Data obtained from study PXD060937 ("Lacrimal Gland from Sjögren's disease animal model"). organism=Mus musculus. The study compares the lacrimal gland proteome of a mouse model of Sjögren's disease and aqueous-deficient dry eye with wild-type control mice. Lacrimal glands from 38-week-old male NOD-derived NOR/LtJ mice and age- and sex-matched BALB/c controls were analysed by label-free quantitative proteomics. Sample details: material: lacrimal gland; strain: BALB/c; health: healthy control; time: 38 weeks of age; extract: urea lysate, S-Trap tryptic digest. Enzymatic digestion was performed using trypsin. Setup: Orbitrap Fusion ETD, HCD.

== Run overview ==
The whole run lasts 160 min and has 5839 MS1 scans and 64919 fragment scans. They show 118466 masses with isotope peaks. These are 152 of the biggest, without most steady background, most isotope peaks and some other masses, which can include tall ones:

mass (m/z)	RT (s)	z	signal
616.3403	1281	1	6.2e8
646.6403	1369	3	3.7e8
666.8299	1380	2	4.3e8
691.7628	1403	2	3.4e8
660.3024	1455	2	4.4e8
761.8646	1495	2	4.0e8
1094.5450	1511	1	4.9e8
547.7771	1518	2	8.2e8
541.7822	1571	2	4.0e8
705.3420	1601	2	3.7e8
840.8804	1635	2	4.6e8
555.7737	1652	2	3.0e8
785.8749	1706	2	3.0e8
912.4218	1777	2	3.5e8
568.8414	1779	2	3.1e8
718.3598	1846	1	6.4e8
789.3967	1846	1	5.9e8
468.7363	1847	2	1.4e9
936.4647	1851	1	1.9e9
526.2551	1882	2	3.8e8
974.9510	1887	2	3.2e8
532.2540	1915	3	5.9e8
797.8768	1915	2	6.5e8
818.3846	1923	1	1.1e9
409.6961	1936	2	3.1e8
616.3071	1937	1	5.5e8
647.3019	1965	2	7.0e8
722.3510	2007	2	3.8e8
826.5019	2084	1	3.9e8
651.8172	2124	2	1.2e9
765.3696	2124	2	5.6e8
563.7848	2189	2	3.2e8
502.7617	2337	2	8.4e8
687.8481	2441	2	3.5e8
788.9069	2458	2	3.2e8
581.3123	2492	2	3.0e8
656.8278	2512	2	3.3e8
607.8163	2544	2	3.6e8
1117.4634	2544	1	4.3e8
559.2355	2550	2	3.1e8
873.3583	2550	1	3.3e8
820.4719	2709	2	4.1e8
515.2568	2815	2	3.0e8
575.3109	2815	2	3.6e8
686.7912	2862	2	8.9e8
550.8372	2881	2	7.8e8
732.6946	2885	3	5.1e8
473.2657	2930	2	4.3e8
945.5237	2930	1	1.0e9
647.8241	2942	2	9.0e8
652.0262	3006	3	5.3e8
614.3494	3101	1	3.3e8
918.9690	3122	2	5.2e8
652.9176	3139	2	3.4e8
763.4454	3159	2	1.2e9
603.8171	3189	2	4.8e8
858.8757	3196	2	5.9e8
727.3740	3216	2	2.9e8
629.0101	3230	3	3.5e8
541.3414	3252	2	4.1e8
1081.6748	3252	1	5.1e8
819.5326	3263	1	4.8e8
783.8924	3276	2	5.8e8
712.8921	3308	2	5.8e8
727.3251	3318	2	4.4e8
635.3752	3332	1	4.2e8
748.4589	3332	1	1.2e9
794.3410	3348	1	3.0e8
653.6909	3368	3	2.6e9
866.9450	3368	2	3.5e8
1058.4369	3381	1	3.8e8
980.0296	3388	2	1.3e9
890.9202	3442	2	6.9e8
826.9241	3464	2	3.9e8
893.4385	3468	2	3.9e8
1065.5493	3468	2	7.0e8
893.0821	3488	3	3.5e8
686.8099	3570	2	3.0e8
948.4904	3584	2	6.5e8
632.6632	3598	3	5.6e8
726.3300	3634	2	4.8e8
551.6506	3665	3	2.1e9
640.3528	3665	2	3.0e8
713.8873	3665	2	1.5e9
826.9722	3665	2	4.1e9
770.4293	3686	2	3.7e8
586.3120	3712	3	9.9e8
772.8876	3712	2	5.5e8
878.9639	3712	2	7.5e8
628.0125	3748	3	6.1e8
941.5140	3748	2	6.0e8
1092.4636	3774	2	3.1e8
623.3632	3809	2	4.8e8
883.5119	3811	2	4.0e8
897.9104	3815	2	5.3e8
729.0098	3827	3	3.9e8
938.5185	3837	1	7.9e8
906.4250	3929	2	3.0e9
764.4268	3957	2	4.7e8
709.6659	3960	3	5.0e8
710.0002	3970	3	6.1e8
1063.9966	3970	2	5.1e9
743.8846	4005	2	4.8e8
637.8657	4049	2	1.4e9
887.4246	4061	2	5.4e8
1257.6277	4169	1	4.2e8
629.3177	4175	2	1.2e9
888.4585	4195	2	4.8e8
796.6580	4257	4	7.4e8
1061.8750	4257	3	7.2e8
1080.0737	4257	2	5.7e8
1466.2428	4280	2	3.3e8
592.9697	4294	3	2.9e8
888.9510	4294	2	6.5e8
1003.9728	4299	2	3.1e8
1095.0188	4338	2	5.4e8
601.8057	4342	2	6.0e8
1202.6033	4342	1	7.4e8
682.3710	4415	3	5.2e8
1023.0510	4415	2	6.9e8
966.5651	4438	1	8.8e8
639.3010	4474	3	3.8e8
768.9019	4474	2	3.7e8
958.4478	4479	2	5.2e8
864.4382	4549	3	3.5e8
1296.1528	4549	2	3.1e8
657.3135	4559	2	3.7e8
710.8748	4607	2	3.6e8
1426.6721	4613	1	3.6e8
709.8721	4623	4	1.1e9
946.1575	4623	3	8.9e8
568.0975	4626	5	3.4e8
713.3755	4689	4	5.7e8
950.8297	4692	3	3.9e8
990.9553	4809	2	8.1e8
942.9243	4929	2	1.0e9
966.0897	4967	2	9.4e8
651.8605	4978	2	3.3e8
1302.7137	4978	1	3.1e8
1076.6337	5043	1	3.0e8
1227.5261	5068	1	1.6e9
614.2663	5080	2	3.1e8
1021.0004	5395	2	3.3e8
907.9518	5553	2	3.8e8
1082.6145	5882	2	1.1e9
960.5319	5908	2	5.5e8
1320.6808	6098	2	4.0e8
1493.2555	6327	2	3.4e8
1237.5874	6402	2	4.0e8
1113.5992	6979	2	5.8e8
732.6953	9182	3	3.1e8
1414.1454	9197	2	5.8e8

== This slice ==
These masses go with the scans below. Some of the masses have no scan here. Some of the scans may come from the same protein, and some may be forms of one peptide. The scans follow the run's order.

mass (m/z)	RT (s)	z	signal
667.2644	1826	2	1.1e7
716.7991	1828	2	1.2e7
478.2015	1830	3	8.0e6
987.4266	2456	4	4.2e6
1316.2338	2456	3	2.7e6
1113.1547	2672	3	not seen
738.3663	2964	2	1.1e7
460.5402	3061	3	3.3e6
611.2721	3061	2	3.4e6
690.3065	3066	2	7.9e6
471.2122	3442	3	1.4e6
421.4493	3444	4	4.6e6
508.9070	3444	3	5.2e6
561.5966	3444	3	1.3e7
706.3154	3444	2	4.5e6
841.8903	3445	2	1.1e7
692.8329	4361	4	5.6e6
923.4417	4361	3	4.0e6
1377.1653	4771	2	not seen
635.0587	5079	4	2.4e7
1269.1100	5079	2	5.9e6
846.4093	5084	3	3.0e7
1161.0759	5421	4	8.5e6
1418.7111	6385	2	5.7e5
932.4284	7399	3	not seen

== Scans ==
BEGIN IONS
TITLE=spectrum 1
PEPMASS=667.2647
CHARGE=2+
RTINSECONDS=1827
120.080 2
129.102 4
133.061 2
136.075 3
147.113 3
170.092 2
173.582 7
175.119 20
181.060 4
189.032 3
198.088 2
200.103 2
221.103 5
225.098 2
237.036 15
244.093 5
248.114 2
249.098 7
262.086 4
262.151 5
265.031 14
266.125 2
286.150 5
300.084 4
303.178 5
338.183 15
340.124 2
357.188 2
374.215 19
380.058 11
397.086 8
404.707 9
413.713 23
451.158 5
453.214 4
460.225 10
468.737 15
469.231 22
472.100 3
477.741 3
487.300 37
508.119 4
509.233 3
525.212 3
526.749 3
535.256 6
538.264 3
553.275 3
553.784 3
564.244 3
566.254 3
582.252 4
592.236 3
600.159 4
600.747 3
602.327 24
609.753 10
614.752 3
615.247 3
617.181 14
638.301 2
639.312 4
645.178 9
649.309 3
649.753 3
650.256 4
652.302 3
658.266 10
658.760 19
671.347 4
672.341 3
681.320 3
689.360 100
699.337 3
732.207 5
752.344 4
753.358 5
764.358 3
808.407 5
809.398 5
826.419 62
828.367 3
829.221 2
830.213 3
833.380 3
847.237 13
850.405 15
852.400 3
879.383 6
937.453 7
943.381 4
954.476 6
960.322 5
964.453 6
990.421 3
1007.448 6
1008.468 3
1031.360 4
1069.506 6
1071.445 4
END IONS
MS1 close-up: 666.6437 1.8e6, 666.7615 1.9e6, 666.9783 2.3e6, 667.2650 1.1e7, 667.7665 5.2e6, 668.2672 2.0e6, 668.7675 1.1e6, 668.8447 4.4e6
Top candidate: DC[+45.9877]DQHSDIAQR
Confidence in the match: almost certain, 99%
Also possible: none
Source protein: Endoplasmic reticulum resident protein 44 (Erp44, Q9D1Q6)
What each peak is: 175.119 is y1 | 303.178 is y2 | 374.215 is y3 | 487.300 is y4 | 602.327 is y5 | 689.360 is y6 | 826.419 is y7 | 413.713 is y7++ | 954.476 is y8 | 477.741 is y8++ | 1069.506 is y9 | 535.256 is y9++ | 609.753 is y10++ | 265.031 is b2 | 380.058 is b3 | 508.119 is b4 | 645.178 is b5 | 732.207 is b6 | 847.237 is b7 | 960.322 is b8 | 1031.360 is b9 | 286.150 is y2-NH3 | 357.188 is y3-NH3 | 671.347 is y6-H2O | 808.407 is y7-H2O | 809.398 is y7-NH3 | 404.707 is y7-H2O++ | 937.453 is y8-NH3 | 468.737 is y8-H2O++ | 469.231 is y8-NH3++ | 526.749 is y9-NH3++ | 600.747 is y10-H2O++ | 829.221 is b7-H2O | 830.213 is b7-NH3 | 237.036 is a2 | 617.181 is a5 | 658.266 is precursor-H2O++ | 658.760 is precursor-NH3++ | 200.103 is AQ internal | 225.098 is HS internal | 244.093 is DQ internal | 266.125 is QH internal | 340.124 is HSD internal | 453.214 is HSDI internal

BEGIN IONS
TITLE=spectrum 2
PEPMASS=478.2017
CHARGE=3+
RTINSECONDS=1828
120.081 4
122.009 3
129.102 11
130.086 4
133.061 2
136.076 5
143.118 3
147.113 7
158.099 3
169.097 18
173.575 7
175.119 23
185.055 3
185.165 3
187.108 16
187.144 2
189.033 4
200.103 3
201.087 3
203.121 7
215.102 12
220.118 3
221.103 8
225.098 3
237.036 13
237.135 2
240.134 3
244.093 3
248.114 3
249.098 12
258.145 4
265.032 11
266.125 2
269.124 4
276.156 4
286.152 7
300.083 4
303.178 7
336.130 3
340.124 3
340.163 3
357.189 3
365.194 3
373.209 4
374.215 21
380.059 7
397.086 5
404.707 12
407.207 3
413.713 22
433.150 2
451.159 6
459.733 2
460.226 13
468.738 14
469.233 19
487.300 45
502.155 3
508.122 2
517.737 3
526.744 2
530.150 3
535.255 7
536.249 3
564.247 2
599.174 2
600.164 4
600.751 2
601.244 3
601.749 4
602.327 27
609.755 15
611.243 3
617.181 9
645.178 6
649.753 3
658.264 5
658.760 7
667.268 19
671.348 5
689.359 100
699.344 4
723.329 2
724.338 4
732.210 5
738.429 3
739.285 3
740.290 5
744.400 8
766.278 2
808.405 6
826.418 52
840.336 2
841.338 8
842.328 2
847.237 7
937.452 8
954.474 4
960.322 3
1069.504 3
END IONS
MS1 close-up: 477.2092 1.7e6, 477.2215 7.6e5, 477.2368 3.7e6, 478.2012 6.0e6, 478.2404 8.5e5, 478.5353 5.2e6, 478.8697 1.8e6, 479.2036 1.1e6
Relative to scan 1, the neutral mass is about 99.07 Da heavier. The peaks in common include that scan's y5, y6, y7, y7++, y8, y9, y9++ and y10++.
Top candidate: VDC[+45.9877]DQHSDIAQR
Confidence in the match: almost certain, 99%
Also possible: none
Source protein: Endoplasmic reticulum resident protein 44 (Erp44, Q9D1Q6)
What each peak is: 175.119 is y1 | 303.178 is y2 | 374.215 is y3 | 487.300 is y4 | 602.327 is y5 | 689.359 is y6 | 826.418 is y7 | 413.713 is y7++ | 954.474 is y8 | 1069.504 is y9 | 535.255 is y9++ | 609.755 is y10++ | 667.268 is y11++ | 215.102 is b2 | 286.152 is y2-NH3 | 357.189 is y3-NH3 | 671.348 is y6-H2O | 808.405 is y7-H2O | 404.707 is y7-H2O++ | 937.452 is y8-NH3 | 468.738 is y8-H2O++ | 469.233 is y8-NH3++ | 526.744 is y9-NH3++ | 600.751 is y10-H2O++ | 601.244 is y10-NH3++ | 658.264 is y11-H2O++ | 658.760 is y11-NH3++ | 187.108 is a2 | 200.103 is AQ internal | 225.098 is HS internal | 237.036 is DC[+45.9877]-CO internal | 244.093 is DQ internal | 265.032 is DC[+45.9877] internal | 266.125 is QH internal | 340.124 is HSD internal | 380.059 is DC[+45.9877]D internal | 530.150 is C[+45.9877]DQH internal | 601.749 is y10-NH3++ M+1

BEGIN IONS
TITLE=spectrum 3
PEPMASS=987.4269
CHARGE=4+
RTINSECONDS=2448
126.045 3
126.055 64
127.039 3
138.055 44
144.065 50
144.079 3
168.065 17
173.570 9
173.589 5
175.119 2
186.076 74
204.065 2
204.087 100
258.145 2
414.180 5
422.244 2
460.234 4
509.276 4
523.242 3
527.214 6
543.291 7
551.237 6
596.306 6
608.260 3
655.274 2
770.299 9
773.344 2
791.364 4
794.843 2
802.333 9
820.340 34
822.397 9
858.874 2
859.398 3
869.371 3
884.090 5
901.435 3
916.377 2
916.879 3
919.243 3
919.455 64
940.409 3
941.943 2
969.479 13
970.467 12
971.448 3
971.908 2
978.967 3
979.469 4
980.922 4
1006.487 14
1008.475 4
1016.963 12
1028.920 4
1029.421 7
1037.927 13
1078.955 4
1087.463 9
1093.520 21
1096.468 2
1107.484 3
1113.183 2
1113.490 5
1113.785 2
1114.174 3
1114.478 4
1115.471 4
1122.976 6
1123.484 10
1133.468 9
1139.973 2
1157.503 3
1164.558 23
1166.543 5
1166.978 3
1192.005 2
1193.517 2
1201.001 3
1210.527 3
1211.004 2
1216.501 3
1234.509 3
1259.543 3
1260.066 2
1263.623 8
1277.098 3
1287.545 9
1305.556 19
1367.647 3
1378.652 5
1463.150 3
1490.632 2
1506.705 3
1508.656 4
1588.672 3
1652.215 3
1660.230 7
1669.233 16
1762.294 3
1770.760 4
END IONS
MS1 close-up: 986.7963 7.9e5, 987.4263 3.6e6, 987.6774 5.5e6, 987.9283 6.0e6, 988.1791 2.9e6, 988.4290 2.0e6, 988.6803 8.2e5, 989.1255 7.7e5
Top candidate: EFHHGPDPTDTAPGEQDQDVASSPPESSFQK, carrying O-linked sugar of composition HexNAc3 (+609.238 Da) at an undetermined site
Confidence in the match: highly likely, 90%
Also possible: none
Source protein: Endoplasmic reticulum resident protein 44 (Erp44, Q9D1Q6)
What each peak is: 422.244 is y3 | 509.276 is y4 | 596.306 is y5 | 822.397 is y7 | 919.455 is y8 | 460.234 is y8++ | 1006.487 is y9 | 1093.520 is y10 | 1164.558 is y11 | 1263.623 is y12 | 1378.652 is y13 | 1506.705 is y14 | 1016.963 is y19++ | 414.180 is b3 | 551.237 is b4 | 608.260 is b5 | 820.340 is b7 | 1133.468 is b10 | 1234.509 is b11 | 1305.556 is b12 | 1588.672 is b15 | 794.843 is b15++ | 858.874 is b16++ | 916.377 is b17++ | 1037.927 is b19++ | 1087.463 is b20++ | 1122.976 is b21++ | 258.145 is y2-NH3 | 901.435 is y8-H2O | 802.333 is b7-H2O | 1115.471 is b10-H2O | 1216.501 is b11-H2O | 1287.545 is b12-H2O | 971.908 is b18-NH3++ | 1028.920 is b19-H2O++ | 1029.421 is b19-NH3++ | 1078.955 is b20-NH3++ | 1114.478 is b21-NH3++ | 1157.503 is b22-H2O++ | 1201.001 is b23-H2O++ | 523.242 is a4 | 138.055 is HexNAc fragment oxonium | 144.065 is HexNAc fragment oxonium | 168.065 is HexNAc-2H2O oxonium | 186.076 is HexNAc-H2O oxonium | 204.087 is HexNAc oxonium | 1669.233 is Y0++ | 1770.760 is Y1++ | 527.214 is PGEQD internal | 655.274 is PGEQDQ internal | 916.879 is b17++ M+1 | 1123.484 is b21++ M+1

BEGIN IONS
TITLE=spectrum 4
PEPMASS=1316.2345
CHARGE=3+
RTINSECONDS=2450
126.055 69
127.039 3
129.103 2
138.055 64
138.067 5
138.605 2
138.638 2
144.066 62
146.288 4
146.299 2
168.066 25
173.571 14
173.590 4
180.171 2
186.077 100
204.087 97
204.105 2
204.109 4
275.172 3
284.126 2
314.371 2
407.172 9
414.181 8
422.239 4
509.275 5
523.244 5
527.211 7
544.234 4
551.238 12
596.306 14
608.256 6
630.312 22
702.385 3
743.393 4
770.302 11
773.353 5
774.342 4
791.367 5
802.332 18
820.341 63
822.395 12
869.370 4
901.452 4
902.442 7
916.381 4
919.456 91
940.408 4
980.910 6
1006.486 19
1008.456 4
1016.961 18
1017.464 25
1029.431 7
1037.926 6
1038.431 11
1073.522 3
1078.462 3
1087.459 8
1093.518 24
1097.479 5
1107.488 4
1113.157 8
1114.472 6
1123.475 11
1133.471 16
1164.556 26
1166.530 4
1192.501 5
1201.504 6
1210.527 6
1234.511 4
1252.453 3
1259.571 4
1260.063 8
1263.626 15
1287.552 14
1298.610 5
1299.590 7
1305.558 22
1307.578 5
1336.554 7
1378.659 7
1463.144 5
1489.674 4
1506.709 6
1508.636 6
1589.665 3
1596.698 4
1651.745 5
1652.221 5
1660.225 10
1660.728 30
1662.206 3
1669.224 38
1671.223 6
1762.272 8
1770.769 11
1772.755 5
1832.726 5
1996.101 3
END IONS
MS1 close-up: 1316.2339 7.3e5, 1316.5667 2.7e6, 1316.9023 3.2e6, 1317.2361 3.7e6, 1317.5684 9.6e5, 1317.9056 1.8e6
Top candidate: EFHHGPDPTDTAPGEQDQDVASSPPESSFQK with O-linked sugar of composition HexNAc3 (+609.238 Da) (unlocalised)
Confidence in the match: highly likely, 90%
Also possible: none
Source protein: Endoplasmic reticulum resident protein 44 (Erp44, Q9D1Q6)
What each peak is: 275.172 is y2 | 422.239 is y3 | 509.275 is y4 | 596.306 is y5 | 822.395 is y7 | 919.456 is y8 | 1006.486 is y9 | 1093.518 is y10 | 1164.556 is y11 | 1263.626 is y12 | 1378.659 is y13 | 1506.709 is y14 | 1016.961 is y19++ | 1259.571 is y24++ | 414.181 is b3 | 551.238 is b4 | 608.256 is b5 | 820.341 is b7 | 1133.471 is b10 | 1234.511 is b11 | 1305.558 is b12 | 916.381 is b17++ | 1037.926 is b19++ | 1087.459 is b20++ | 129.103 is y1-H2O | 901.452 is y8-H2O | 1489.674 is y14-NH3 | 1008.456 is y19-NH3++ | 802.332 is b7-H2O | 1287.552 is b12-H2O | 1078.462 is b20-H2O++ | 1114.472 is b21-NH3++ | 1201.504 is b23-NH3++ | 523.244 is a4 | 138.055 is HexNAc fragment oxonium | 144.066 is HexNAc fragment oxonium | 168.066 is HexNAc-2H2O oxonium | 186.077 is HexNAc-H2O oxonium | 204.087 is HexNAc oxonium | 1113.157 is Y0+++ | 1669.224 is Y0++ | 1770.769 is Y1++ | 284.126 is PGE internal | 407.172 is HGPD internal | 527.211 is PGEQD internal | 1017.464 is y19++ M+1 | 1038.431 is b19++ M+1 | 1260.063 is y24++ M+1

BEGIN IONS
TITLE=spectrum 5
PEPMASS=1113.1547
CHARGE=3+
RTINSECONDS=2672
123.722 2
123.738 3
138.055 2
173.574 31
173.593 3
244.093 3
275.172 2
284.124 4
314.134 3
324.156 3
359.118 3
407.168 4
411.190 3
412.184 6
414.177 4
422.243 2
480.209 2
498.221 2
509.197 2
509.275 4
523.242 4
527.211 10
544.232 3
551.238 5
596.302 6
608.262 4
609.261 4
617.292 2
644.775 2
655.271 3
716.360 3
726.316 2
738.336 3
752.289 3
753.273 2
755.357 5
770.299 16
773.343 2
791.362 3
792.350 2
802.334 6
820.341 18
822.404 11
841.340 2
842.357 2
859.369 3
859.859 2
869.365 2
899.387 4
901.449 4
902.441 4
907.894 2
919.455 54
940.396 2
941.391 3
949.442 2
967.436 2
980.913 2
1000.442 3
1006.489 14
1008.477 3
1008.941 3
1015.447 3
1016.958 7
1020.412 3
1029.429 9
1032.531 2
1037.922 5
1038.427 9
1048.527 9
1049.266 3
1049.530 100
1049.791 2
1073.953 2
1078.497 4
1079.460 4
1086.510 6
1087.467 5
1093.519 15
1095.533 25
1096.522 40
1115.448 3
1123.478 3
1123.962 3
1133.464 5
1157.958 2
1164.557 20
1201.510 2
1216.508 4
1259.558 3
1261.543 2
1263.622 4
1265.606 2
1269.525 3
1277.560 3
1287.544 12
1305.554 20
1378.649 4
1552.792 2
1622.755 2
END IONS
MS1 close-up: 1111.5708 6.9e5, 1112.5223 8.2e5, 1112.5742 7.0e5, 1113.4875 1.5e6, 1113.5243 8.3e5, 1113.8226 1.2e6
Top candidate: EFHHGPDPTDTAPGEQDQDVASSPPESSFQK
Confidence in the match: almost certain, 99%
Also possible: none
Source protein: Endoplasmic reticulum resident protein 44 (Erp44, Q9D1Q6)
What each peak is: 275.172 is y2 | 422.243 is y3 | 509.275 is y4 | 596.302 is y5 | 822.404 is y7 | 919.455 is y8 | 1006.489 is y9 | 1093.519 is y10 | 1164.557 is y11 | 1263.622 is y12 | 1378.649 is y13 | 1016.958 is y19++ | 1259.558 is y24++ | 414.177 is b3 | 551.238 is b4 | 608.262 is b5 | 820.341 is b7 | 1133.464 is b10 | 1305.554 is b12 | 1037.922 is b19++ | 1087.467 is b20++ | 901.449 is y8-H2O | 902.441 is y8-NH3 | 802.334 is b7-H2O | 899.387 is b8-H2O | 1000.442 is b9-H2O | 1115.448 is b10-H2O | 1216.508 is b11-H2O | 1287.544 is b12-H2O | 1029.429 is b19-NH3++ | 1157.958 is b22-NH3++ | 1201.510 is b23-NH3++ | 523.242 is a4 | 792.350 is a7 | 1277.560 is a12 | 284.124 is PGE internal | 314.134 is DPT internal | 324.156 is PPE internal | 359.118 is DQD internal | 407.168 is HGPD internal | 411.190 is PDPT internal | 412.184 is PGEQ internal | 498.221 is PPESS internal | 527.211 is PGEQD internal | 655.271 is PGEQDQ internal | 1038.427 is b19++ M+1

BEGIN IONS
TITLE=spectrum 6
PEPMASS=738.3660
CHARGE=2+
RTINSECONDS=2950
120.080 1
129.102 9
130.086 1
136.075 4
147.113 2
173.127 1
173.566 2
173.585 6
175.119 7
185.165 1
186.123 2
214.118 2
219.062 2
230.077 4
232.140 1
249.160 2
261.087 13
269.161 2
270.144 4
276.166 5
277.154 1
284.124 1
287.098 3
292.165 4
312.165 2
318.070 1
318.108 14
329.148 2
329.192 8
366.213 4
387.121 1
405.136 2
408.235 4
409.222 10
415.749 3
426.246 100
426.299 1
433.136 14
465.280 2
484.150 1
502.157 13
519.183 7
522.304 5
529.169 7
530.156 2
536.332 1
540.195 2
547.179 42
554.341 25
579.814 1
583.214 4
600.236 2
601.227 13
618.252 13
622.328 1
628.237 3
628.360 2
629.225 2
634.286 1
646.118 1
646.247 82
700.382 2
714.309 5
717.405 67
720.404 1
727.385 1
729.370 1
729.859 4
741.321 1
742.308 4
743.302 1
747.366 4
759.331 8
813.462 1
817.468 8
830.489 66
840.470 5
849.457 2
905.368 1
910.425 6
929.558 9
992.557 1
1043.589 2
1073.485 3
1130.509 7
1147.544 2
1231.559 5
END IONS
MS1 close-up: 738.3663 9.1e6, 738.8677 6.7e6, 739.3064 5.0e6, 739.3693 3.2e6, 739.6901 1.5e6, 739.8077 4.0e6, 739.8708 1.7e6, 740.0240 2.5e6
Top candidate: YN[-17.0265]GDNVIYKPPGR
Confidence in the match: more likely than not, 70%
Also possible: something unlisted (less likely, 30%)
Source protein: Endoplasmic reticulum resident protein 44 (Erp44, Q9D1Q6), if the peptide is right
What each peak is: 175.119 is y1 | 232.140 is y2 | 329.192 is y3 | 426.246 is y4 | 554.341 is y5 | 717.405 is y6 | 830.489 is y7 | 415.749 is y7++ | 929.558 is y8 | 465.280 is y8++ | 522.304 is y9++ | 579.814 is y10++ | 261.087 is b2 | 318.108 is b3 | 433.136 is b4 | 547.179 is b5 | 646.247 is b6 | 759.331 is b7 | 1147.544 is b10 | 312.165 is y3-NH3 | 408.235 is y4-H2O | 409.222 is y4-NH3 | 700.382 is y6-NH3 | 813.462 is y7-NH3 | 529.169 is b5-H2O | 530.156 is b5-NH3 | 628.237 is b6-H2O | 629.225 is b6-NH3 | 741.321 is b7-H2O | 742.308 is b7-NH3 | 905.368 is b8-NH3 | 1130.509 is b10-NH3 | 519.183 is a5 | 618.252 is a6 | 729.370 is precursor-H2O++ | 729.859 is precursor-NH3++ | 186.123 is NV-CO internal | 214.118 is NV internal | 230.077 is DN internal | 249.160 is IY-CO internal | 277.154 is IY internal | 287.098 is GDN internal | 292.165 is YK internal | 329.148 is DNV internal | 136.075 is immonium Y

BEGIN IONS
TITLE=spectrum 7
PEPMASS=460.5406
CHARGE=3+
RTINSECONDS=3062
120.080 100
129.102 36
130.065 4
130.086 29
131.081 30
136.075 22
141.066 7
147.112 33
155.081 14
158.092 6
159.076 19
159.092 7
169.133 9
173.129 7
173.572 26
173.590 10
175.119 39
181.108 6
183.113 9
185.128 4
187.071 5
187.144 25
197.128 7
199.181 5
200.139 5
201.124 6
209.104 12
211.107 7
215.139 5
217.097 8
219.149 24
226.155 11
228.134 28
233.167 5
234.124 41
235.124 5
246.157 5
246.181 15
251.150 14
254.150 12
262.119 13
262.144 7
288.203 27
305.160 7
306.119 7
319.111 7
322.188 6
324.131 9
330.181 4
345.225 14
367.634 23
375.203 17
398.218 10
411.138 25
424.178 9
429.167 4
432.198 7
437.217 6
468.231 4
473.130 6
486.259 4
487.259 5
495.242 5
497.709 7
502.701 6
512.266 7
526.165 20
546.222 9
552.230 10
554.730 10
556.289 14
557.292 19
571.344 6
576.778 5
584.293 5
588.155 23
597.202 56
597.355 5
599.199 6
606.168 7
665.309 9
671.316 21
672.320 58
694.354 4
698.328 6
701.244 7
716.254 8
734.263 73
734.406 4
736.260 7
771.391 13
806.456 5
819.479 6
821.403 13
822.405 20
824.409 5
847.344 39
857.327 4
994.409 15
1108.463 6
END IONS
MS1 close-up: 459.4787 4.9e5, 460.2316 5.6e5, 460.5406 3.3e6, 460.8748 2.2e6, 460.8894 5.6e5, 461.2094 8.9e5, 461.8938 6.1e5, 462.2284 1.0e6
Top candidate: GTINFLHADC[+45.9877]DK
Confidence in the match: almost certain, 99%
Also possible: none
Source protein: Endoplasmic reticulum resident protein 44 (Erp44, Q9D1Q6)
What each peak is: 147.112 is y1 | 262.144 is y2 | 411.138 is y3 | 526.165 is y4 | 597.202 is y5 | 734.263 is y6 | 367.634 is y6++ | 847.344 is y7 | 424.178 is y7++ | 994.409 is y8 | 497.709 is y8++ | 1108.463 is y9 | 554.730 is y9++ | 159.076 is b2 | 129.102 is y1-H2O | 130.086 is y1-NH3 | 716.254 is y6-H2O | 546.222 is y9-NH3++ | 141.066 is b2-H2O | 254.150 is b3-H2O | 131.081 is a2 | 322.188 is LHA internal | 324.131 is HAD internal | 375.203 is INF internal | 398.218 is FLH internal | 437.217 is LHAD internal | 473.130 is HADC[+45.9877] internal | 120.080 is immonium F

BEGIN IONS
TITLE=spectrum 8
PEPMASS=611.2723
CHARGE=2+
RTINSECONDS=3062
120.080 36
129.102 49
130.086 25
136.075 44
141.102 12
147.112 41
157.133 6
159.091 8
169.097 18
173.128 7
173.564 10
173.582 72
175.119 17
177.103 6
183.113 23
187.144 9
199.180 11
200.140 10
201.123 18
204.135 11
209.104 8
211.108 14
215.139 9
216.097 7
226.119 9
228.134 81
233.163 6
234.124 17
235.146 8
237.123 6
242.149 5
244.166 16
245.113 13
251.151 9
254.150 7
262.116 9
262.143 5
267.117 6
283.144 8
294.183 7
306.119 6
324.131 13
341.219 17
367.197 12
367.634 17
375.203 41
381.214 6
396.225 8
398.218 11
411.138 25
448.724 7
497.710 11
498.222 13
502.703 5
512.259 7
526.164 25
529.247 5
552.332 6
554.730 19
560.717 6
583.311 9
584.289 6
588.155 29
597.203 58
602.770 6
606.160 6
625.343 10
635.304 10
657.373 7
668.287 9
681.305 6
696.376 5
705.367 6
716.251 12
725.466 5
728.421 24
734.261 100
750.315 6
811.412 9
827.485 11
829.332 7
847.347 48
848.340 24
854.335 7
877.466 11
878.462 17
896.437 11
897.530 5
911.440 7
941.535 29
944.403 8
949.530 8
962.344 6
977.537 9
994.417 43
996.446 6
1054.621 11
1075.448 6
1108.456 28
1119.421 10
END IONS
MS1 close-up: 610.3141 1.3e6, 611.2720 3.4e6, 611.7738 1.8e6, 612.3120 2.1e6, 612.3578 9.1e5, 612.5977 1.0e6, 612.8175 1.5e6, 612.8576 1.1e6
Compared with scan 7, this peptide measures about 158.07 Da lighter. The two peak together, so the shorter may have broken off the longer in the ion source. Recurring here: scan 7's y5, y6, y6++, y7, y8, y8++, y9 and y9++.
Top candidate: INFLHADC[+45.9877]DK
Confidence in the match: almost certain, 99%
Also possible: none
Source protein: Endoplasmic reticulum resident protein 44 (Erp44, Q9D1Q6)
What each peak is: 147.112 is y1 | 262.143 is y2 | 411.138 is y3 | 526.164 is y4 | 597.203 is y5 | 734.261 is y6 | 367.634 is y6++ | 847.347 is y7 | 994.417 is y8 | 497.710 is y8++ | 1108.456 is y9 | 554.730 is y9++ | 228.134 is b2 | 375.203 is b3 | 625.343 is b5 | 696.376 is b6 | 811.412 is b7 | 1075.448 is b9 | 129.102 is y1-H2O | 130.086 is y1-NH3 | 245.113 is y2-NH3 | 716.251 is y6-H2O | 829.332 is y7-H2O | 211.108 is b2-NH3 | 200.140 is a2 | 602.770 is precursor-NH3++ | 209.104 is HA internal | 251.151 is LH internal | 324.131 is HAD internal | 398.218 is FLH internal | 512.259 is NFLH internal | 120.080 is immonium F

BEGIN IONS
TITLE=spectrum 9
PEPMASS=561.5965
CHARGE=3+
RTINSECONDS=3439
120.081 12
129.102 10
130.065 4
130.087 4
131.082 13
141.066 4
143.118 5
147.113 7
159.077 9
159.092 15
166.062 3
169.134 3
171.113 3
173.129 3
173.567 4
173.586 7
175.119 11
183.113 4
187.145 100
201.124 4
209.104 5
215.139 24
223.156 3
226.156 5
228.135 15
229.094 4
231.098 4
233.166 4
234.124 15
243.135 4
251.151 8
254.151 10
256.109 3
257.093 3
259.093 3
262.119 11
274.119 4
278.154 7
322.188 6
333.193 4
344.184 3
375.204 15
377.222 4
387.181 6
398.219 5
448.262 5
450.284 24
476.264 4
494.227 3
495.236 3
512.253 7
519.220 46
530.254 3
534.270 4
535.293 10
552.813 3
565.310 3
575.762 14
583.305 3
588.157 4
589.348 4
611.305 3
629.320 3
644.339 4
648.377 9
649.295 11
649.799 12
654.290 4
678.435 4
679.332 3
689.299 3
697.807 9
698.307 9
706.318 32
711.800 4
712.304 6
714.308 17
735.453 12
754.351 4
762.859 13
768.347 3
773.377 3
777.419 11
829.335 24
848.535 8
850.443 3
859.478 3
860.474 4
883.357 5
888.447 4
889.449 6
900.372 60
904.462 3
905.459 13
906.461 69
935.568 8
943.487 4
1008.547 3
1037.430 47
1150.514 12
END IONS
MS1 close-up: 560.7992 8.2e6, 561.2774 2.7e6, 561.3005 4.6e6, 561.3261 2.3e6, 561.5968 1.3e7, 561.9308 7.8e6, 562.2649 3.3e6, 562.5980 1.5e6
Relative to scan 7, this peptide measures about 303.17 Da heavier. Recurring here: that scan's b2. Shifted by that mass: that scan's y1 to 450.284 (y3 here), y2 to 565.310 (y4 here), y3 to 714.308 (y5 here), y4 to 829.335 (y6 here), y5 to 900.372 (y7 here).
Top candidate: GTINFLHADC[+45.9877]DKFR
Confidence in the match: almost certain, 99%
Also possible: none
Source protein: Endoplasmic reticulum resident protein 44 (Erp44, Q9D1Q6)
What each peak is: 175.119 is y1 | 322.188 is y2 | 450.284 is y3 | 565.310 is y4 | 714.308 is y5 | 829.335 is y6 | 900.372 is y7 | 1037.430 is y8 | 519.220 is y8++ | 1150.514 is y9 | 575.762 is y9++ | 649.295 is y10++ | 706.318 is y11++ | 762.859 is y12++ | 159.077 is b2 | 697.807 is y11-NH3++ | 754.351 is y12-NH3++ | 141.066 is b2-H2O | 254.151 is b3-H2O | 131.082 is a2 | 375.204 is INF internal | 398.219 is FLH internal | 120.081 is immonium F | 649.799 is y10++ M+1 | 698.307 is y11-NH3++ M+1
Probably mixed in: TLEELSAVMK (2+, m/z 560.80): 147.113 is y1 | 215.139 is b2 | 278.154 is y2 | 344.184 is b3 | 377.222 is y3 | 448.262 is y4 | 535.293 is y5 | 648.377 is y6 | 777.419 is y7 | 906.461 is y8

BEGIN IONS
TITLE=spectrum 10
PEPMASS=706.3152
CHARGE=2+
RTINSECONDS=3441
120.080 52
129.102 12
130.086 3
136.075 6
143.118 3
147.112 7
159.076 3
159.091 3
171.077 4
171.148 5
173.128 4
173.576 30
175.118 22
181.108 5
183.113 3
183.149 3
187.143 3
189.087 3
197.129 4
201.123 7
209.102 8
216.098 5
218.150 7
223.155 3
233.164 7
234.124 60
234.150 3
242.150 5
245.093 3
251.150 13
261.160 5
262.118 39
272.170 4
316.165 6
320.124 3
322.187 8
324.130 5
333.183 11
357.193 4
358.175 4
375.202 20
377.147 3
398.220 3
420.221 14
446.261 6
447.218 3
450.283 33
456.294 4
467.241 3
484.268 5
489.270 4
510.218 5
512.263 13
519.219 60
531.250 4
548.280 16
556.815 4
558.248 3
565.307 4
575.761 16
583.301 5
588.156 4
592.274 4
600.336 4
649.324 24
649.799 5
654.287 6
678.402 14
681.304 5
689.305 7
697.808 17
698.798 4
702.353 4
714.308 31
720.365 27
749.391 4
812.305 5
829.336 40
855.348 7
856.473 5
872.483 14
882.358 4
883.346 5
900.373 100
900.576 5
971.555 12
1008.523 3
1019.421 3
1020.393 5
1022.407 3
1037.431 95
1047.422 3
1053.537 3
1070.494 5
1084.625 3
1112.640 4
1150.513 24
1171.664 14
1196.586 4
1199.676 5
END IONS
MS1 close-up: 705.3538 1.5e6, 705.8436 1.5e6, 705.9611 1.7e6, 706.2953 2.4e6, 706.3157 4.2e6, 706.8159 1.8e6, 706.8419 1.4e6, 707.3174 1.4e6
Relative to scan 9, the neutral mass is about 271.15 Da lighter. The two peak together, so the shorter may have broken off the longer in the ion source. Shared peaks include that scan's y4, y5, y6, y7, y8, y8++, y9 and y9++.
Top candidate: NFLHADC[+45.9877]DKFR
Confidence in the match: almost certain, 99%
Also possible: none
Source protein: Endoplasmic reticulum resident protein 44 (Erp44, Q9D1Q6)
What each peak is: 175.118 is y1 | 322.187 is y2 | 450.283 is y3 | 565.307 is y4 | 714.308 is y5 | 829.336 is y6 | 900.373 is y7 | 1037.431 is y8 | 519.219 is y8++ | 1150.513 is y9 | 575.761 is y9++ | 262.118 is b2 | 375.202 is b3 | 512.263 is b4 | 583.301 is b5 | 548.280 is y4-NH3 | 812.305 is y6-NH3 | 882.358 is y7-H2O | 883.346 is y7-NH3 | 1019.421 is y8-H2O | 510.218 is y8-H2O++ | 245.093 is b2-NH3 | 357.193 is b3-H2O | 358.175 is b3-NH3 | 681.304 is b6-NH3 | 234.124 is a2 | 484.268 is a4 | 697.808 is precursor-NH3++ | 181.108 is HA-CO internal | 209.102 is HA internal | 223.155 is LH-CO internal | 233.164 is FL-CO internal | 251.150 is LH internal | 261.160 is FL internal | 324.130 is HAD internal | 398.220 is FLH internal | 120.080 is immonium F

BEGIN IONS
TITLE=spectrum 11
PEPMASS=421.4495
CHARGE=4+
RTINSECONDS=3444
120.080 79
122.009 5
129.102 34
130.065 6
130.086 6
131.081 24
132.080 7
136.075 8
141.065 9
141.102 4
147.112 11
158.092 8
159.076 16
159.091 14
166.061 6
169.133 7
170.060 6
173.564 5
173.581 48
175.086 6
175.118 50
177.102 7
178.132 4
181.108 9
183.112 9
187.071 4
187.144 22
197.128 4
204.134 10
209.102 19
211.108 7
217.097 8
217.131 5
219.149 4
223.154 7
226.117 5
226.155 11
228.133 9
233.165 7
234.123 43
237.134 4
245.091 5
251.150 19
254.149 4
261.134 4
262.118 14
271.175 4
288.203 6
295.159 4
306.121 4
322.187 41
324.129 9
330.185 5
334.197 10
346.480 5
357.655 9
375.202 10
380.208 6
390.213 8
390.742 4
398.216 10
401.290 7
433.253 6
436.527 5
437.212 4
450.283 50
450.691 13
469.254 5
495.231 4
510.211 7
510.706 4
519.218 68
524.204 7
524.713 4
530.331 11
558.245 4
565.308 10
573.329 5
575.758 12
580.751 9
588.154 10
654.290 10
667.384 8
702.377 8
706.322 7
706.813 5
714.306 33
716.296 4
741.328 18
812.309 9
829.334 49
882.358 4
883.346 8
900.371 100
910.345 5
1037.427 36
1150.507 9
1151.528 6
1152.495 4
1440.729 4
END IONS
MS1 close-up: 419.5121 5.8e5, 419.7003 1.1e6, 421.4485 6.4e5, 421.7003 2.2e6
Same neutral mass as scan 9, in a different charge state and at about the same time. Shared peaks include that scan's y5, y6, y7, y8, y8++, y9, y9++ and y11++.
Top candidate: GTINFLHADC[+45.9877]DKFR
Confidence in the match: almost certain, 99%
Also possible: none
Source protein: Endoplasmic reticulum resident protein 44 (Erp44, Q9D1Q6)
What each peak is: 175.118 is y1 | 322.187 is y2 | 450.283 is y3 | 565.308 is y4 | 714.306 is y5 | 357.655 is y5++ | 829.334 is y6 | 900.371 is y7 | 450.691 is y7++ | 1037.427 is y8 | 519.218 is y8++ | 346.480 is y8+++ | 1150.507 is y9 | 575.758 is y9++ | 706.322 is y11++ | 159.076 is b2 | 158.092 is y1-NH3 | 433.253 is y3-NH3 | 217.131 is y3-NH3++ | 812.309 is y6-NH3 | 882.358 is y7-H2O | 883.346 is y7-NH3 | 510.211 is y8-H2O++ | 510.706 is y8-NH3++ | 141.065 is b2-H2O | 254.149 is b3-H2O | 131.081 is a2 | 181.108 is HA-CO internal | 187.071 is AD internal | 209.102 is HA internal | 223.154 is LH-CO internal | 228.133 is IN internal | 234.123 is NF-CO internal | 251.150 is LH internal | 262.118 is NF internal | 324.129 is HAD internal | 375.202 is INF internal | 398.216 is FLH internal | 437.212 is LHAD internal | 469.254 is FLHA internal | 120.080 is immonium F

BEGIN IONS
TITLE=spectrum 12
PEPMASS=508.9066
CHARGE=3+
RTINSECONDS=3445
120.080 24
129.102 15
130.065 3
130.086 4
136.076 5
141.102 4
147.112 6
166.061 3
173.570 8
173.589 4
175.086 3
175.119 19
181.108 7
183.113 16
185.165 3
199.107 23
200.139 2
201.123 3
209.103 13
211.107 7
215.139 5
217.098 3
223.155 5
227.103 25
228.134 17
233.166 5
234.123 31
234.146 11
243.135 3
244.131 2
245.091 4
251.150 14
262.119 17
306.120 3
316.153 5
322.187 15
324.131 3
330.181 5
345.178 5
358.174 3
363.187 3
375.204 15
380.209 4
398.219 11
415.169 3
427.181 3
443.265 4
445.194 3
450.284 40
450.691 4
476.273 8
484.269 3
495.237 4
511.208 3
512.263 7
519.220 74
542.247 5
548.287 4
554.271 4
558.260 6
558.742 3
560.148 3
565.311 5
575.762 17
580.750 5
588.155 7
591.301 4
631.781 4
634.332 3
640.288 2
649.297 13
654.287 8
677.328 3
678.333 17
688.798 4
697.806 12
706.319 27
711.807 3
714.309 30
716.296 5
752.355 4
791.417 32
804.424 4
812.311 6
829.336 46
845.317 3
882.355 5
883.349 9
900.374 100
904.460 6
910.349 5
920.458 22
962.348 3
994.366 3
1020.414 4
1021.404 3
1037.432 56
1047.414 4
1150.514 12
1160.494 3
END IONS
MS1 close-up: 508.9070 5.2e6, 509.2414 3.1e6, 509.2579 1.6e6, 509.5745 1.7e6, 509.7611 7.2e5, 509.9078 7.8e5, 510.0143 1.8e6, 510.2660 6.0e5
Relative to scan 10, this peptide measures about 113.08 Da heavier. The two peak together, so the shorter may have broken off the longer in the ion source. Recurring here: scan 10's y4, y5, y6, y7, y8, y8++, y9 and y9++. Moved by the same mass: that scan's b2 to 375.204 (b3 here).
Top candidate: INFLHADC[+45.9877]DKFR
Confidence in the match: almost certain, 99%
Also possible: none
Source protein: Endoplasmic reticulum resident protein 44 (Erp44, Q9D1Q6)
What each peak is: 175.119 is y1 | 322.187 is y2 | 450.284 is y3 | 565.311 is y4 | 714.309 is y5 | 829.336 is y6 | 415.169 is y6++ | 900.374 is y7 | 450.691 is y7++ | 1037.432 is y8 | 519.220 is y8++ | 1150.514 is y9 | 575.762 is y9++ | 649.297 is y10++ | 706.319 is y11++ | 228.134 is b2 | 375.204 is b3 | 548.287 is y4-NH3 | 812.311 is y6-NH3 | 882.355 is y7-H2O | 883.349 is y7-NH3 | 1020.414 is y8-NH3 | 640.288 is y10-H2O++ | 697.806 is y11-NH3++ | 211.107 is b2-NH3 | 358.174 is b3-NH3 | 200.139 is a2 | 181.108 is HA-CO internal | 209.103 is HA internal | 223.155 is LH-CO internal | 234.123 is NF-CO internal | 244.131 is DK internal | 251.150 is LH internal | 262.119 is NF internal | 324.131 is HAD internal | 398.219 is FLH internal | 512.263 is NFLH internal | 120.080 is immonium F

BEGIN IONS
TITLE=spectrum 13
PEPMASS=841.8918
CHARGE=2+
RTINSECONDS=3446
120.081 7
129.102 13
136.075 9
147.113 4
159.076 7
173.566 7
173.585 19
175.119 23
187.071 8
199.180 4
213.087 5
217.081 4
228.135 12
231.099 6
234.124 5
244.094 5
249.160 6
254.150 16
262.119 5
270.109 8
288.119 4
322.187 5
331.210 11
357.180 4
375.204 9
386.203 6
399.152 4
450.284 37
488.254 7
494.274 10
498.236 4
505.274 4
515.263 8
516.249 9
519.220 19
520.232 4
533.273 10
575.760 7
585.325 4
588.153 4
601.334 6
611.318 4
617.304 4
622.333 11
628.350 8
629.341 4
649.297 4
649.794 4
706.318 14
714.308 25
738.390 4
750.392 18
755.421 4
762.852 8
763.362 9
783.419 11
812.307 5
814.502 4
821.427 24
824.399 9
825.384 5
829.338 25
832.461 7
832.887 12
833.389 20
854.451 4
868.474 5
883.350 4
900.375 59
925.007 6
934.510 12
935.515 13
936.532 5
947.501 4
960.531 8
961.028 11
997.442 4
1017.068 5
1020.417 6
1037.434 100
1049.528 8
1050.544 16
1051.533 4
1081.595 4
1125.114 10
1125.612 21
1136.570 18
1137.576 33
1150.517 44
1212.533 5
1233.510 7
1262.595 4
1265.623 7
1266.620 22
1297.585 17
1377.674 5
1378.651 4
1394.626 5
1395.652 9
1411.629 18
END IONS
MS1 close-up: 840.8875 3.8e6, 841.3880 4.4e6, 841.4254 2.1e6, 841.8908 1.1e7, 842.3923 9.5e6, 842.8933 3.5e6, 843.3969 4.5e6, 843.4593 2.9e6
The same neutral mass as scan 11, at another charge and at about the same time. The peaks in common include that scan's y5, y6, y7, y8, y8++, y9, y9++ and y11++.
Top candidate: GTINFLHADC[+45.9877]DKFR
Confidence in the match: almost certain, 99%
Also possible: none
Source protein: Endoplasmic reticulum resident protein 44 (Erp44, Q9D1Q6)
What each peak is: 175.119 is y1 | 322.187 is y2 | 450.284 is y3 | 714.308 is y5 | 829.338 is y6 | 900.375 is y7 | 1037.434 is y8 | 519.220 is y8++ | 1150.517 is y9 | 575.760 is y9++ | 1297.585 is y10 | 649.297 is y10++ | 1411.629 is y11 | 706.318 is y11++ | 762.852 is y12++ | 159.076 is b2 | 386.203 is b4 | 533.273 is b5 | 783.419 is b7 | 854.451 is b8 | 1233.510 is b11 | 812.307 is y6-NH3 | 883.350 is y7-NH3 | 1020.417 is y8-NH3 | 254.150 is b3-H2O | 515.263 is b5-H2O | 516.249 is b5-NH3 | 628.350 is b6-H2O | 755.421 is a7 | 832.887 is precursor-H2O++ | 833.389 is precursor-NH3++ | 187.071 is AD internal | 228.135 is IN internal | 234.124 is NF-CO internal | 262.119 is NF internal | 375.204 is INF internal | 120.081 is immonium F | 649.794 is y10++ M+1

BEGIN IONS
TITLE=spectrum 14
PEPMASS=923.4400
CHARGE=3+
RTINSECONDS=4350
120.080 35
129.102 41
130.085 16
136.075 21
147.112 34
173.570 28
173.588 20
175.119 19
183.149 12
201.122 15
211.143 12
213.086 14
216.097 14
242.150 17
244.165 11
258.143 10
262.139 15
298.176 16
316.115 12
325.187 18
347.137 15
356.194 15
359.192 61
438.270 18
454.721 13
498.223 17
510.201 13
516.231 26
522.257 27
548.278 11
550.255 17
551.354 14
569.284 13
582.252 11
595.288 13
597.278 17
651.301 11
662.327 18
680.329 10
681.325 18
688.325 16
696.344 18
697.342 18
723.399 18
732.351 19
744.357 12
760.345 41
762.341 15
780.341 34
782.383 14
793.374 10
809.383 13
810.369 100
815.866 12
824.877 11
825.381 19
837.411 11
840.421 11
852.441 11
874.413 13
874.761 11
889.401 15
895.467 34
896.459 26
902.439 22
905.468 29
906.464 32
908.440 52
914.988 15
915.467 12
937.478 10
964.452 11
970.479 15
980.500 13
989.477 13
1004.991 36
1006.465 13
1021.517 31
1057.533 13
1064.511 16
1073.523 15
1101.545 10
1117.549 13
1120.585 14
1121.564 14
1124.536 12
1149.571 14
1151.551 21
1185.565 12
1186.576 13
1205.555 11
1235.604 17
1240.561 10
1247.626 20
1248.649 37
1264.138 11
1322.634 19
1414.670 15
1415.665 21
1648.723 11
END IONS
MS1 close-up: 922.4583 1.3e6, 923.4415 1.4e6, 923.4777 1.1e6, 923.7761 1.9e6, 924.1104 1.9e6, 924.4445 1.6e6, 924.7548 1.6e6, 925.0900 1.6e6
Top candidate: FSQM[+15.9949]LHPIFEEASDVIKEEYPDK
Confidence in the match: almost certain, 99%
Also possible: none
Source protein: Endoplasmic reticulum resident protein 44 (Erp44, Q9D1Q6)
What each peak is: 147.112 is y1 | 262.139 is y2 | 359.192 is y3 | 522.257 is y4 | 651.301 is y5 | 780.341 is y6 | 908.440 is y7 | 454.721 is y7++ | 1021.517 is y8 | 1120.585 is y9 | 1235.604 is y10 | 1322.634 is y11 | 697.342 is y12++ | 1004.991 is y17++ | 1073.523 is y18++ | 510.201 is b4 | 760.345 is b6 | 970.479 is b8 | 1117.549 is b9 | 688.325 is b11++ | 1648.723 is b14 | 824.877 is b14++ | 874.413 is b15++ | 1205.555 is b20++ | 129.102 is y1-H2O | 130.085 is y1-NH3 | 762.341 is y6-H2O | 1064.511 is y18-H2O++ | 1121.564 is y19-NH3++ | 696.344 is b6-CH4SO | 815.866 is b14-H2O++ | 732.351 is a6 | 120.080 is immonium F | 136.075 is immonium Y | 825.381 is b14++ M+1

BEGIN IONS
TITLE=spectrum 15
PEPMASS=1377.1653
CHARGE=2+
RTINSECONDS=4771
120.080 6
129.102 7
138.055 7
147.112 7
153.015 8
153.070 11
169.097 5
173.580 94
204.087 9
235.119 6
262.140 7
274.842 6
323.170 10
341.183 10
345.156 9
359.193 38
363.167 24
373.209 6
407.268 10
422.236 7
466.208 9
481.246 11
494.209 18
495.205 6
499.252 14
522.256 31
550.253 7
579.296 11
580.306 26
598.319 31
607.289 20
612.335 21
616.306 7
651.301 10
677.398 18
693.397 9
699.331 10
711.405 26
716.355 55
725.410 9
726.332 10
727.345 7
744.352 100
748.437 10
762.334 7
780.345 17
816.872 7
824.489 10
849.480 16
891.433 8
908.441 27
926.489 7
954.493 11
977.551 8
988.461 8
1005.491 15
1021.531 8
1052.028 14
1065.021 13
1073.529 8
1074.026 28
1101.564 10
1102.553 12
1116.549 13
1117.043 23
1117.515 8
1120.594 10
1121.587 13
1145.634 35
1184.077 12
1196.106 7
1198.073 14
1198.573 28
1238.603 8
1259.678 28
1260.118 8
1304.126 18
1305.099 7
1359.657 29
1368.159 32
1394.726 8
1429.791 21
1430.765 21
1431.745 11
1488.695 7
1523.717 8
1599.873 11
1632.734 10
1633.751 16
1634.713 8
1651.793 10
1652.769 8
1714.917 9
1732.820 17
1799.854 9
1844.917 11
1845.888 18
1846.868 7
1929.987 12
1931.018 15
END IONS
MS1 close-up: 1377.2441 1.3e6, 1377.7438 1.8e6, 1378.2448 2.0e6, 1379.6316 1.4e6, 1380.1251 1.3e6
Top candidate: FSQMLHPIFEEASDVIKEEYPDK at M+1
Confidence in the match: almost certain, 99%
Also possible: none
Source protein: Endoplasmic reticulum resident protein 44 (Erp44, Q9D1Q6)
What each peak is: 147.112 is y1 | 262.140 is y2 | 359.193 is y3 | 522.256 is y4 | 651.301 is y5 | 780.345 is y6 | 908.441 is y7 | 1021.531 is y8 | 1120.594 is y9 | 1651.793 is y14 | 1073.529 is y18++ | 363.167 is b3 | 494.209 is b4 | 607.289 is b5 | 744.352 is b6 | 954.493 is b8 | 1101.564 is b9 | 1359.657 is b11 | 1632.734 is b14 | 816.872 is b14++ | 1844.917 is b16 | 129.102 is y1-H2O | 341.183 is y3-H2O | 762.334 is y6-H2O | 1633.751 is y14-H2O | 1065.021 is y18-NH3++ | 345.156 is b3-H2O | 726.332 is b6-H2O | 579.296 is a5 | 716.355 is a6 | 1368.159 is precursor-NH3++ | 550.253 is KEEY internal | 120.080 is immonium F | 1074.026 is y18++ M+1

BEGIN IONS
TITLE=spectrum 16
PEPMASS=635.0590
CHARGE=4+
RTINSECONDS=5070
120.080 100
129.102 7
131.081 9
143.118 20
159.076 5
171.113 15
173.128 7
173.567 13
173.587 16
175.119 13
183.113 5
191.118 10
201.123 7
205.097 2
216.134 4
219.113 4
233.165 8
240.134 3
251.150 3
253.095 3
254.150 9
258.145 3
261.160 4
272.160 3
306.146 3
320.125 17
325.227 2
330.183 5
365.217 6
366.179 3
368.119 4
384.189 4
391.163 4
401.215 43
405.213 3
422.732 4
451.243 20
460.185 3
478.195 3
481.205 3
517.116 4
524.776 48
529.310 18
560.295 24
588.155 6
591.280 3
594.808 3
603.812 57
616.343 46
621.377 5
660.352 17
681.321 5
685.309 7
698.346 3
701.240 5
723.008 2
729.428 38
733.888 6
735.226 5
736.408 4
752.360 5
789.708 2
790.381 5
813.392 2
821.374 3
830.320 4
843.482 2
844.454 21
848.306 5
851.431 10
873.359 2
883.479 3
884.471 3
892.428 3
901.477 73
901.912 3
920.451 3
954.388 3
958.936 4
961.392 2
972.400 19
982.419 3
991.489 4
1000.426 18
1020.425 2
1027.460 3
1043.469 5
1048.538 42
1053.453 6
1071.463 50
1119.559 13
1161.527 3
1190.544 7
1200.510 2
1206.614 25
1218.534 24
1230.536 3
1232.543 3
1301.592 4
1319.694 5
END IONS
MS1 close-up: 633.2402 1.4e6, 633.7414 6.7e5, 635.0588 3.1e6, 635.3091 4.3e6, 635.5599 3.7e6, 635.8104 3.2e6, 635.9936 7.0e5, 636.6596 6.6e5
Top candidate: VASILHDDC[+45.9877]AFLSAFGDLSKPER
Confidence in the match: almost certain, 99%
Also possible: none
Source protein: Endoplasmic reticulum resident protein 44 (Erp44, Q9D1Q6)
What each peak is: 175.119 is y1 | 401.215 is y3 | 529.310 is y4 | 616.343 is y5 | 729.428 is y6 | 365.217 is y6++ | 844.454 is y7 | 422.732 is y7++ | 901.477 is y8 | 451.243 is y8++ | 1048.538 is y9 | 524.776 is y9++ | 560.295 is y10++ | 1206.614 is y11 | 603.812 is y11++ | 1319.694 is y12 | 660.352 is y12++ | 733.888 is y13++ | 958.936 is y17++ | 1027.460 is y18++ | 685.309 is y18+++ | 723.008 is y19+++ | 789.708 is y21+++ | 813.392 is y22+++ | 171.113 is b2 | 258.145 is b3 | 621.377 is b6 | 736.408 is b7 | 851.431 is b8 | 1000.426 is b9 | 1071.463 is b10 | 1218.534 is b11 | 384.189 is y3-NH3 | 594.808 is y11-H2O++ | 240.134 is b3-H2O | 982.419 is b9-H2O | 1053.453 is b10-H2O | 1200.510 is b11-H2O | 143.118 is a2 | 1043.469 is a10 | 1190.544 is a11 | 131.081 is AS-CO internal | 159.076 is AS internal | 173.128 is SI-CO internal | 183.113 is SI-H2O internal | 191.118 is AF-CO internal | 201.123 is SI internal | 205.097 is FG internal | 216.134 is SK internal | 219.113 is AF internal | 233.165 is FL-CO internal | 251.150 is LH internal | 253.095 is HD internal | 254.150 is ASI-H2O internal | 261.160 is FL internal | 272.160 is ASI internal | 306.146 is SAF internal | 320.125 is FGD internal | 366.179 is LHD internal | 368.119 is HDD internal | 391.163 is AFGD internal | 481.205 is LHDD internal | 517.116 is HDDC[+45.9877] internal | 120.080 is immonium F

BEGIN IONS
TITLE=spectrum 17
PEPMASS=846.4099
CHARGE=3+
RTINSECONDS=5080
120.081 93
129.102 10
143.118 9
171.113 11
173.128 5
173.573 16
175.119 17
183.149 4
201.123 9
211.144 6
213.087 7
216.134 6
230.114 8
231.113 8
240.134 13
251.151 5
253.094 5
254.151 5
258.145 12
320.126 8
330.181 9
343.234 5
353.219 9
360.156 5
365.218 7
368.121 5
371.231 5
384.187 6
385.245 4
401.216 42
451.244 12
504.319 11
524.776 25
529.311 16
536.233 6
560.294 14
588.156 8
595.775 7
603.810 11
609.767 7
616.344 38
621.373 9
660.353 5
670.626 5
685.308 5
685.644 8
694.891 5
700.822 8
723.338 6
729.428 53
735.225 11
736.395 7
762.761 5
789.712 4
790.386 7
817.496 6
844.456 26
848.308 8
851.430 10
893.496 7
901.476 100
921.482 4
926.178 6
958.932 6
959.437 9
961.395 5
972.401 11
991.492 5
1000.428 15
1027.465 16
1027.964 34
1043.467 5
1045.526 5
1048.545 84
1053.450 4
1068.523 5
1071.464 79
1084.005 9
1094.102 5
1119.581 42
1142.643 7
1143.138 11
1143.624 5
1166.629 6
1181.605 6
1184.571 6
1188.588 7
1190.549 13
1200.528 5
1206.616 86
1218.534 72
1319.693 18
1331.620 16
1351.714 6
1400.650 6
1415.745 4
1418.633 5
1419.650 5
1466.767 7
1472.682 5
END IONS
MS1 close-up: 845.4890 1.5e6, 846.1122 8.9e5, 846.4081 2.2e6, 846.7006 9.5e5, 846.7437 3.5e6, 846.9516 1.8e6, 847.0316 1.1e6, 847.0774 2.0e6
Same neutral mass as scan 16, at another charge and at about the same time. Recurring here: scan 16's y10++, y11, y11++, y12, y12++, y17++, y18++ and y21+++.
Top candidate: VASILHDDC[+45.9877]AFLSAFGDLSKPER
Confidence in the match: almost certain, 99%
Also possible: none
Source protein: Endoplasmic reticulum resident protein 44 (Erp44, Q9D1Q6)
What each peak is: 175.119 is y1 | 401.216 is y3 | 529.311 is y4 | 616.344 is y5 | 729.428 is y6 | 365.218 is y6++ | 844.456 is y7 | 901.476 is y8 | 451.244 is y8++ | 1048.545 is y9 | 524.776 is y9++ | 1119.581 is y10 | 560.294 is y10++ | 1206.616 is y11 | 603.810 is y11++ | 1319.693 is y12 | 660.353 is y12++ | 1466.767 is y13 | 958.932 is y17++ | 1027.465 is y18++ | 1084.005 is y19++ | 789.712 is y21+++ | 171.113 is b2 | 258.145 is b3 | 371.231 is b4 | 621.373 is b6 | 736.395 is b7 | 851.430 is b8 | 1000.428 is b9 | 1071.464 is b10 | 536.233 is b10++ | 1218.534 is b11 | 609.767 is b11++ | 1331.620 is b12 | 384.187 is y3-NH3 | 240.134 is b3-H2O | 353.219 is b4-H2O | 1053.450 is b10-H2O | 1200.528 is b11-H2O | 1400.650 is b13-H2O | 700.822 is b13-H2O++ | 143.118 is a2 | 343.234 is a4 | 1043.467 is a10 | 173.128 is SI-CO internal | 201.123 is SI internal | 216.134 is SK internal | 251.151 is LH internal | 253.094 is HD internal | 320.126 is FGD internal | 368.121 is HDD internal | 385.245 is ASIL internal | 120.081 is immonium F | 959.437 is y17++ M+1 | 1027.964 is y18++ M+1

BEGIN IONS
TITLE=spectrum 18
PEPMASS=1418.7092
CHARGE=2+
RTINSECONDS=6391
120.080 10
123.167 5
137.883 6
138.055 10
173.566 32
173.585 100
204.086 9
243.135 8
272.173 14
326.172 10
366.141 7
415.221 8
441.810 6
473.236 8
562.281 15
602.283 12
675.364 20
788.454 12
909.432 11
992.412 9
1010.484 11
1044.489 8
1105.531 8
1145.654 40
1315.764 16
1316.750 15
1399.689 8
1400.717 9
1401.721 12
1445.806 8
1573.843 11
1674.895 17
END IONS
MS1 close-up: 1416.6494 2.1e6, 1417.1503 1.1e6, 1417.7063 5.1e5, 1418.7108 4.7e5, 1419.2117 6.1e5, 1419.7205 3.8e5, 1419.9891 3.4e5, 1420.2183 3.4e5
Top candidate: EITFENGEELTEEGLPFLILFHMK
Confidence in the match: highly likely, 90%
Also possible: none
Source protein: Endoplasmic reticulum resident protein 44 (Erp44, Q9D1Q6)
What each peak is: 562.281 is y4 | 675.364 is y5 | 788.454 is y6 | 1145.654 is y9 | 1315.764 is y11 | 1573.843 is y13 | 1674.895 is y14 | 243.135 is b2 | 326.172 is b3-H2O | 473.236 is b4-H2O | 602.283 is b5-H2O | 120.080 is immonium F

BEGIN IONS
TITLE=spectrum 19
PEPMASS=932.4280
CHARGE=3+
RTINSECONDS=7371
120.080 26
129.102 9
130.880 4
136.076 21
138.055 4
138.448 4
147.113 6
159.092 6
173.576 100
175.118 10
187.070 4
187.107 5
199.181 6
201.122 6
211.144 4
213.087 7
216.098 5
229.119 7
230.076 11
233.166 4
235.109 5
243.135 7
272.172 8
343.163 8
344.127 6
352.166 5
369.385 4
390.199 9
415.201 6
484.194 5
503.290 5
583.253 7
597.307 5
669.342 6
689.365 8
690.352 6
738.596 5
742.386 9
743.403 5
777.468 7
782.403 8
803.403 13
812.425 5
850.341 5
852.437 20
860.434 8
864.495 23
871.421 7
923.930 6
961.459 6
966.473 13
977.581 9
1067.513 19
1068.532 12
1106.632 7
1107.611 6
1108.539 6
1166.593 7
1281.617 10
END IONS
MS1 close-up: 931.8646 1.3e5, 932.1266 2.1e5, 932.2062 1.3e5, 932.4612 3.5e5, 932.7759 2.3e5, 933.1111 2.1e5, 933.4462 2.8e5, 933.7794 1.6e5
Top candidate: SAPDMVYLGSMTNFDVTYNWIQDK
Confidence in the match: highly likely, 90%
Also possible: none
Source protein: Endoplasmic reticulum resident protein 44 (Erp44, Q9D1Q6)
What each peak is: 147.113 is y1 | 390.199 is y3 | 503.290 is y4 | 689.365 is y5 | 803.403 is y6 | 966.473 is y7 | 1067.513 is y8 | 1166.593 is y9 | 1281.617 is y10 | 129.102 is y1-H2O | 243.135 is y4-H2O++ | 484.194 is b5-H2O | 583.253 is b6-H2O | 344.127 is PDM internal | 120.080 is immonium F | 136.076 is immonium Y | 159.092 is immonium W

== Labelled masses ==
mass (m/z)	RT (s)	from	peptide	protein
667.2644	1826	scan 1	DC[+45.9877]DQHSDIAQR	Erp44
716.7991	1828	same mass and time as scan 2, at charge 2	VDC[+45.9877]DQHSDIAQR	Erp44
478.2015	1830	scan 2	VDC[+45.9877]DQHSDIAQR	Erp44
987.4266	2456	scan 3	EFHHGPDPTDTAPGEQDQDVASSPPESSFQK, carrying O-linked sugar of composition HexNAc3 (+609.238 Da) at an undetermined site	Erp44
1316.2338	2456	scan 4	EFHHGPDPTDTAPGEQDQDVASSPPESSFQK + O-linked sugar of composition HexNAc3 (+609.238 Da) (site open)	Erp44
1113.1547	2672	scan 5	EFHHGPDPTDTAPGEQDQDVASSPPESSFQK	Erp44
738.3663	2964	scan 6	YN[-17.0265]GDNVIYKPPGR (uncertain)	Erp44, if the peptide is right
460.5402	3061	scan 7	GTINFLHADC[+45.9877]DK	Erp44
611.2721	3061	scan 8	INFLHADC[+45.9877]DK	Erp44
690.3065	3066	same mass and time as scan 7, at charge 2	GTINFLHADC[+45.9877]DK	Erp44
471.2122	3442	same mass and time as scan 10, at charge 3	NFLHADC[+45.9877]DKFR	Erp44
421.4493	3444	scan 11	GTINFLHADC[+45.9877]DKFR	Erp44
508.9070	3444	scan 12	INFLHADC[+45.9877]DKFR	Erp44
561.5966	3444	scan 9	GTINFLHADC[+45.9877]DKFR	Erp44
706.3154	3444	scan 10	NFLHADC[+45.9877]DKFR	Erp44
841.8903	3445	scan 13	GTINFLHADC[+45.9877]DKFR	Erp44
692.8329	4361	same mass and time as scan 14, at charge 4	FSQM[+15.9949]LHPIFEEASDVIKEEYPDK	Erp44
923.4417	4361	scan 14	FSQM[+15.9949]LHPIFEEASDVIKEEYPDK	Erp44
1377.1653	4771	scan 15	FSQMLHPIFEEASDVIKEEYPDK at M+1	Erp44
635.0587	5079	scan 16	VASILHDDC[+45.9877]AFLSAFGDLSKPER	Erp44
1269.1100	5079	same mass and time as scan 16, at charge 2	VASILHDDC[+45.9877]AFLSAFGDLSKPER	Erp44
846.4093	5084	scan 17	VASILHDDC[+45.9877]AFLSAFGDLSKPER	Erp44
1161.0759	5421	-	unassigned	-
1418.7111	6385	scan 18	EITFENGEELTEEGLPFLILFHMK	Erp44
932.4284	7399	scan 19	SAPDMVYLGSMTNFDVTYNWIQDK	Erp44

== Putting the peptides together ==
- Scans 1, 2, 3, 4, 5, 7, 8, 9, 10, 11, 12, 13, 14, 15, 16, 17, 18 and 19: 12 peptides of Endoplasmic reticulum resident protein 44 (Erp44, Q9D1Q6). These scans cover residues 60-82, 90-101, 181-203, 217-240, 247-270, 292-305 and 359-389 of its 406 residues. Scan 6 may belong here too.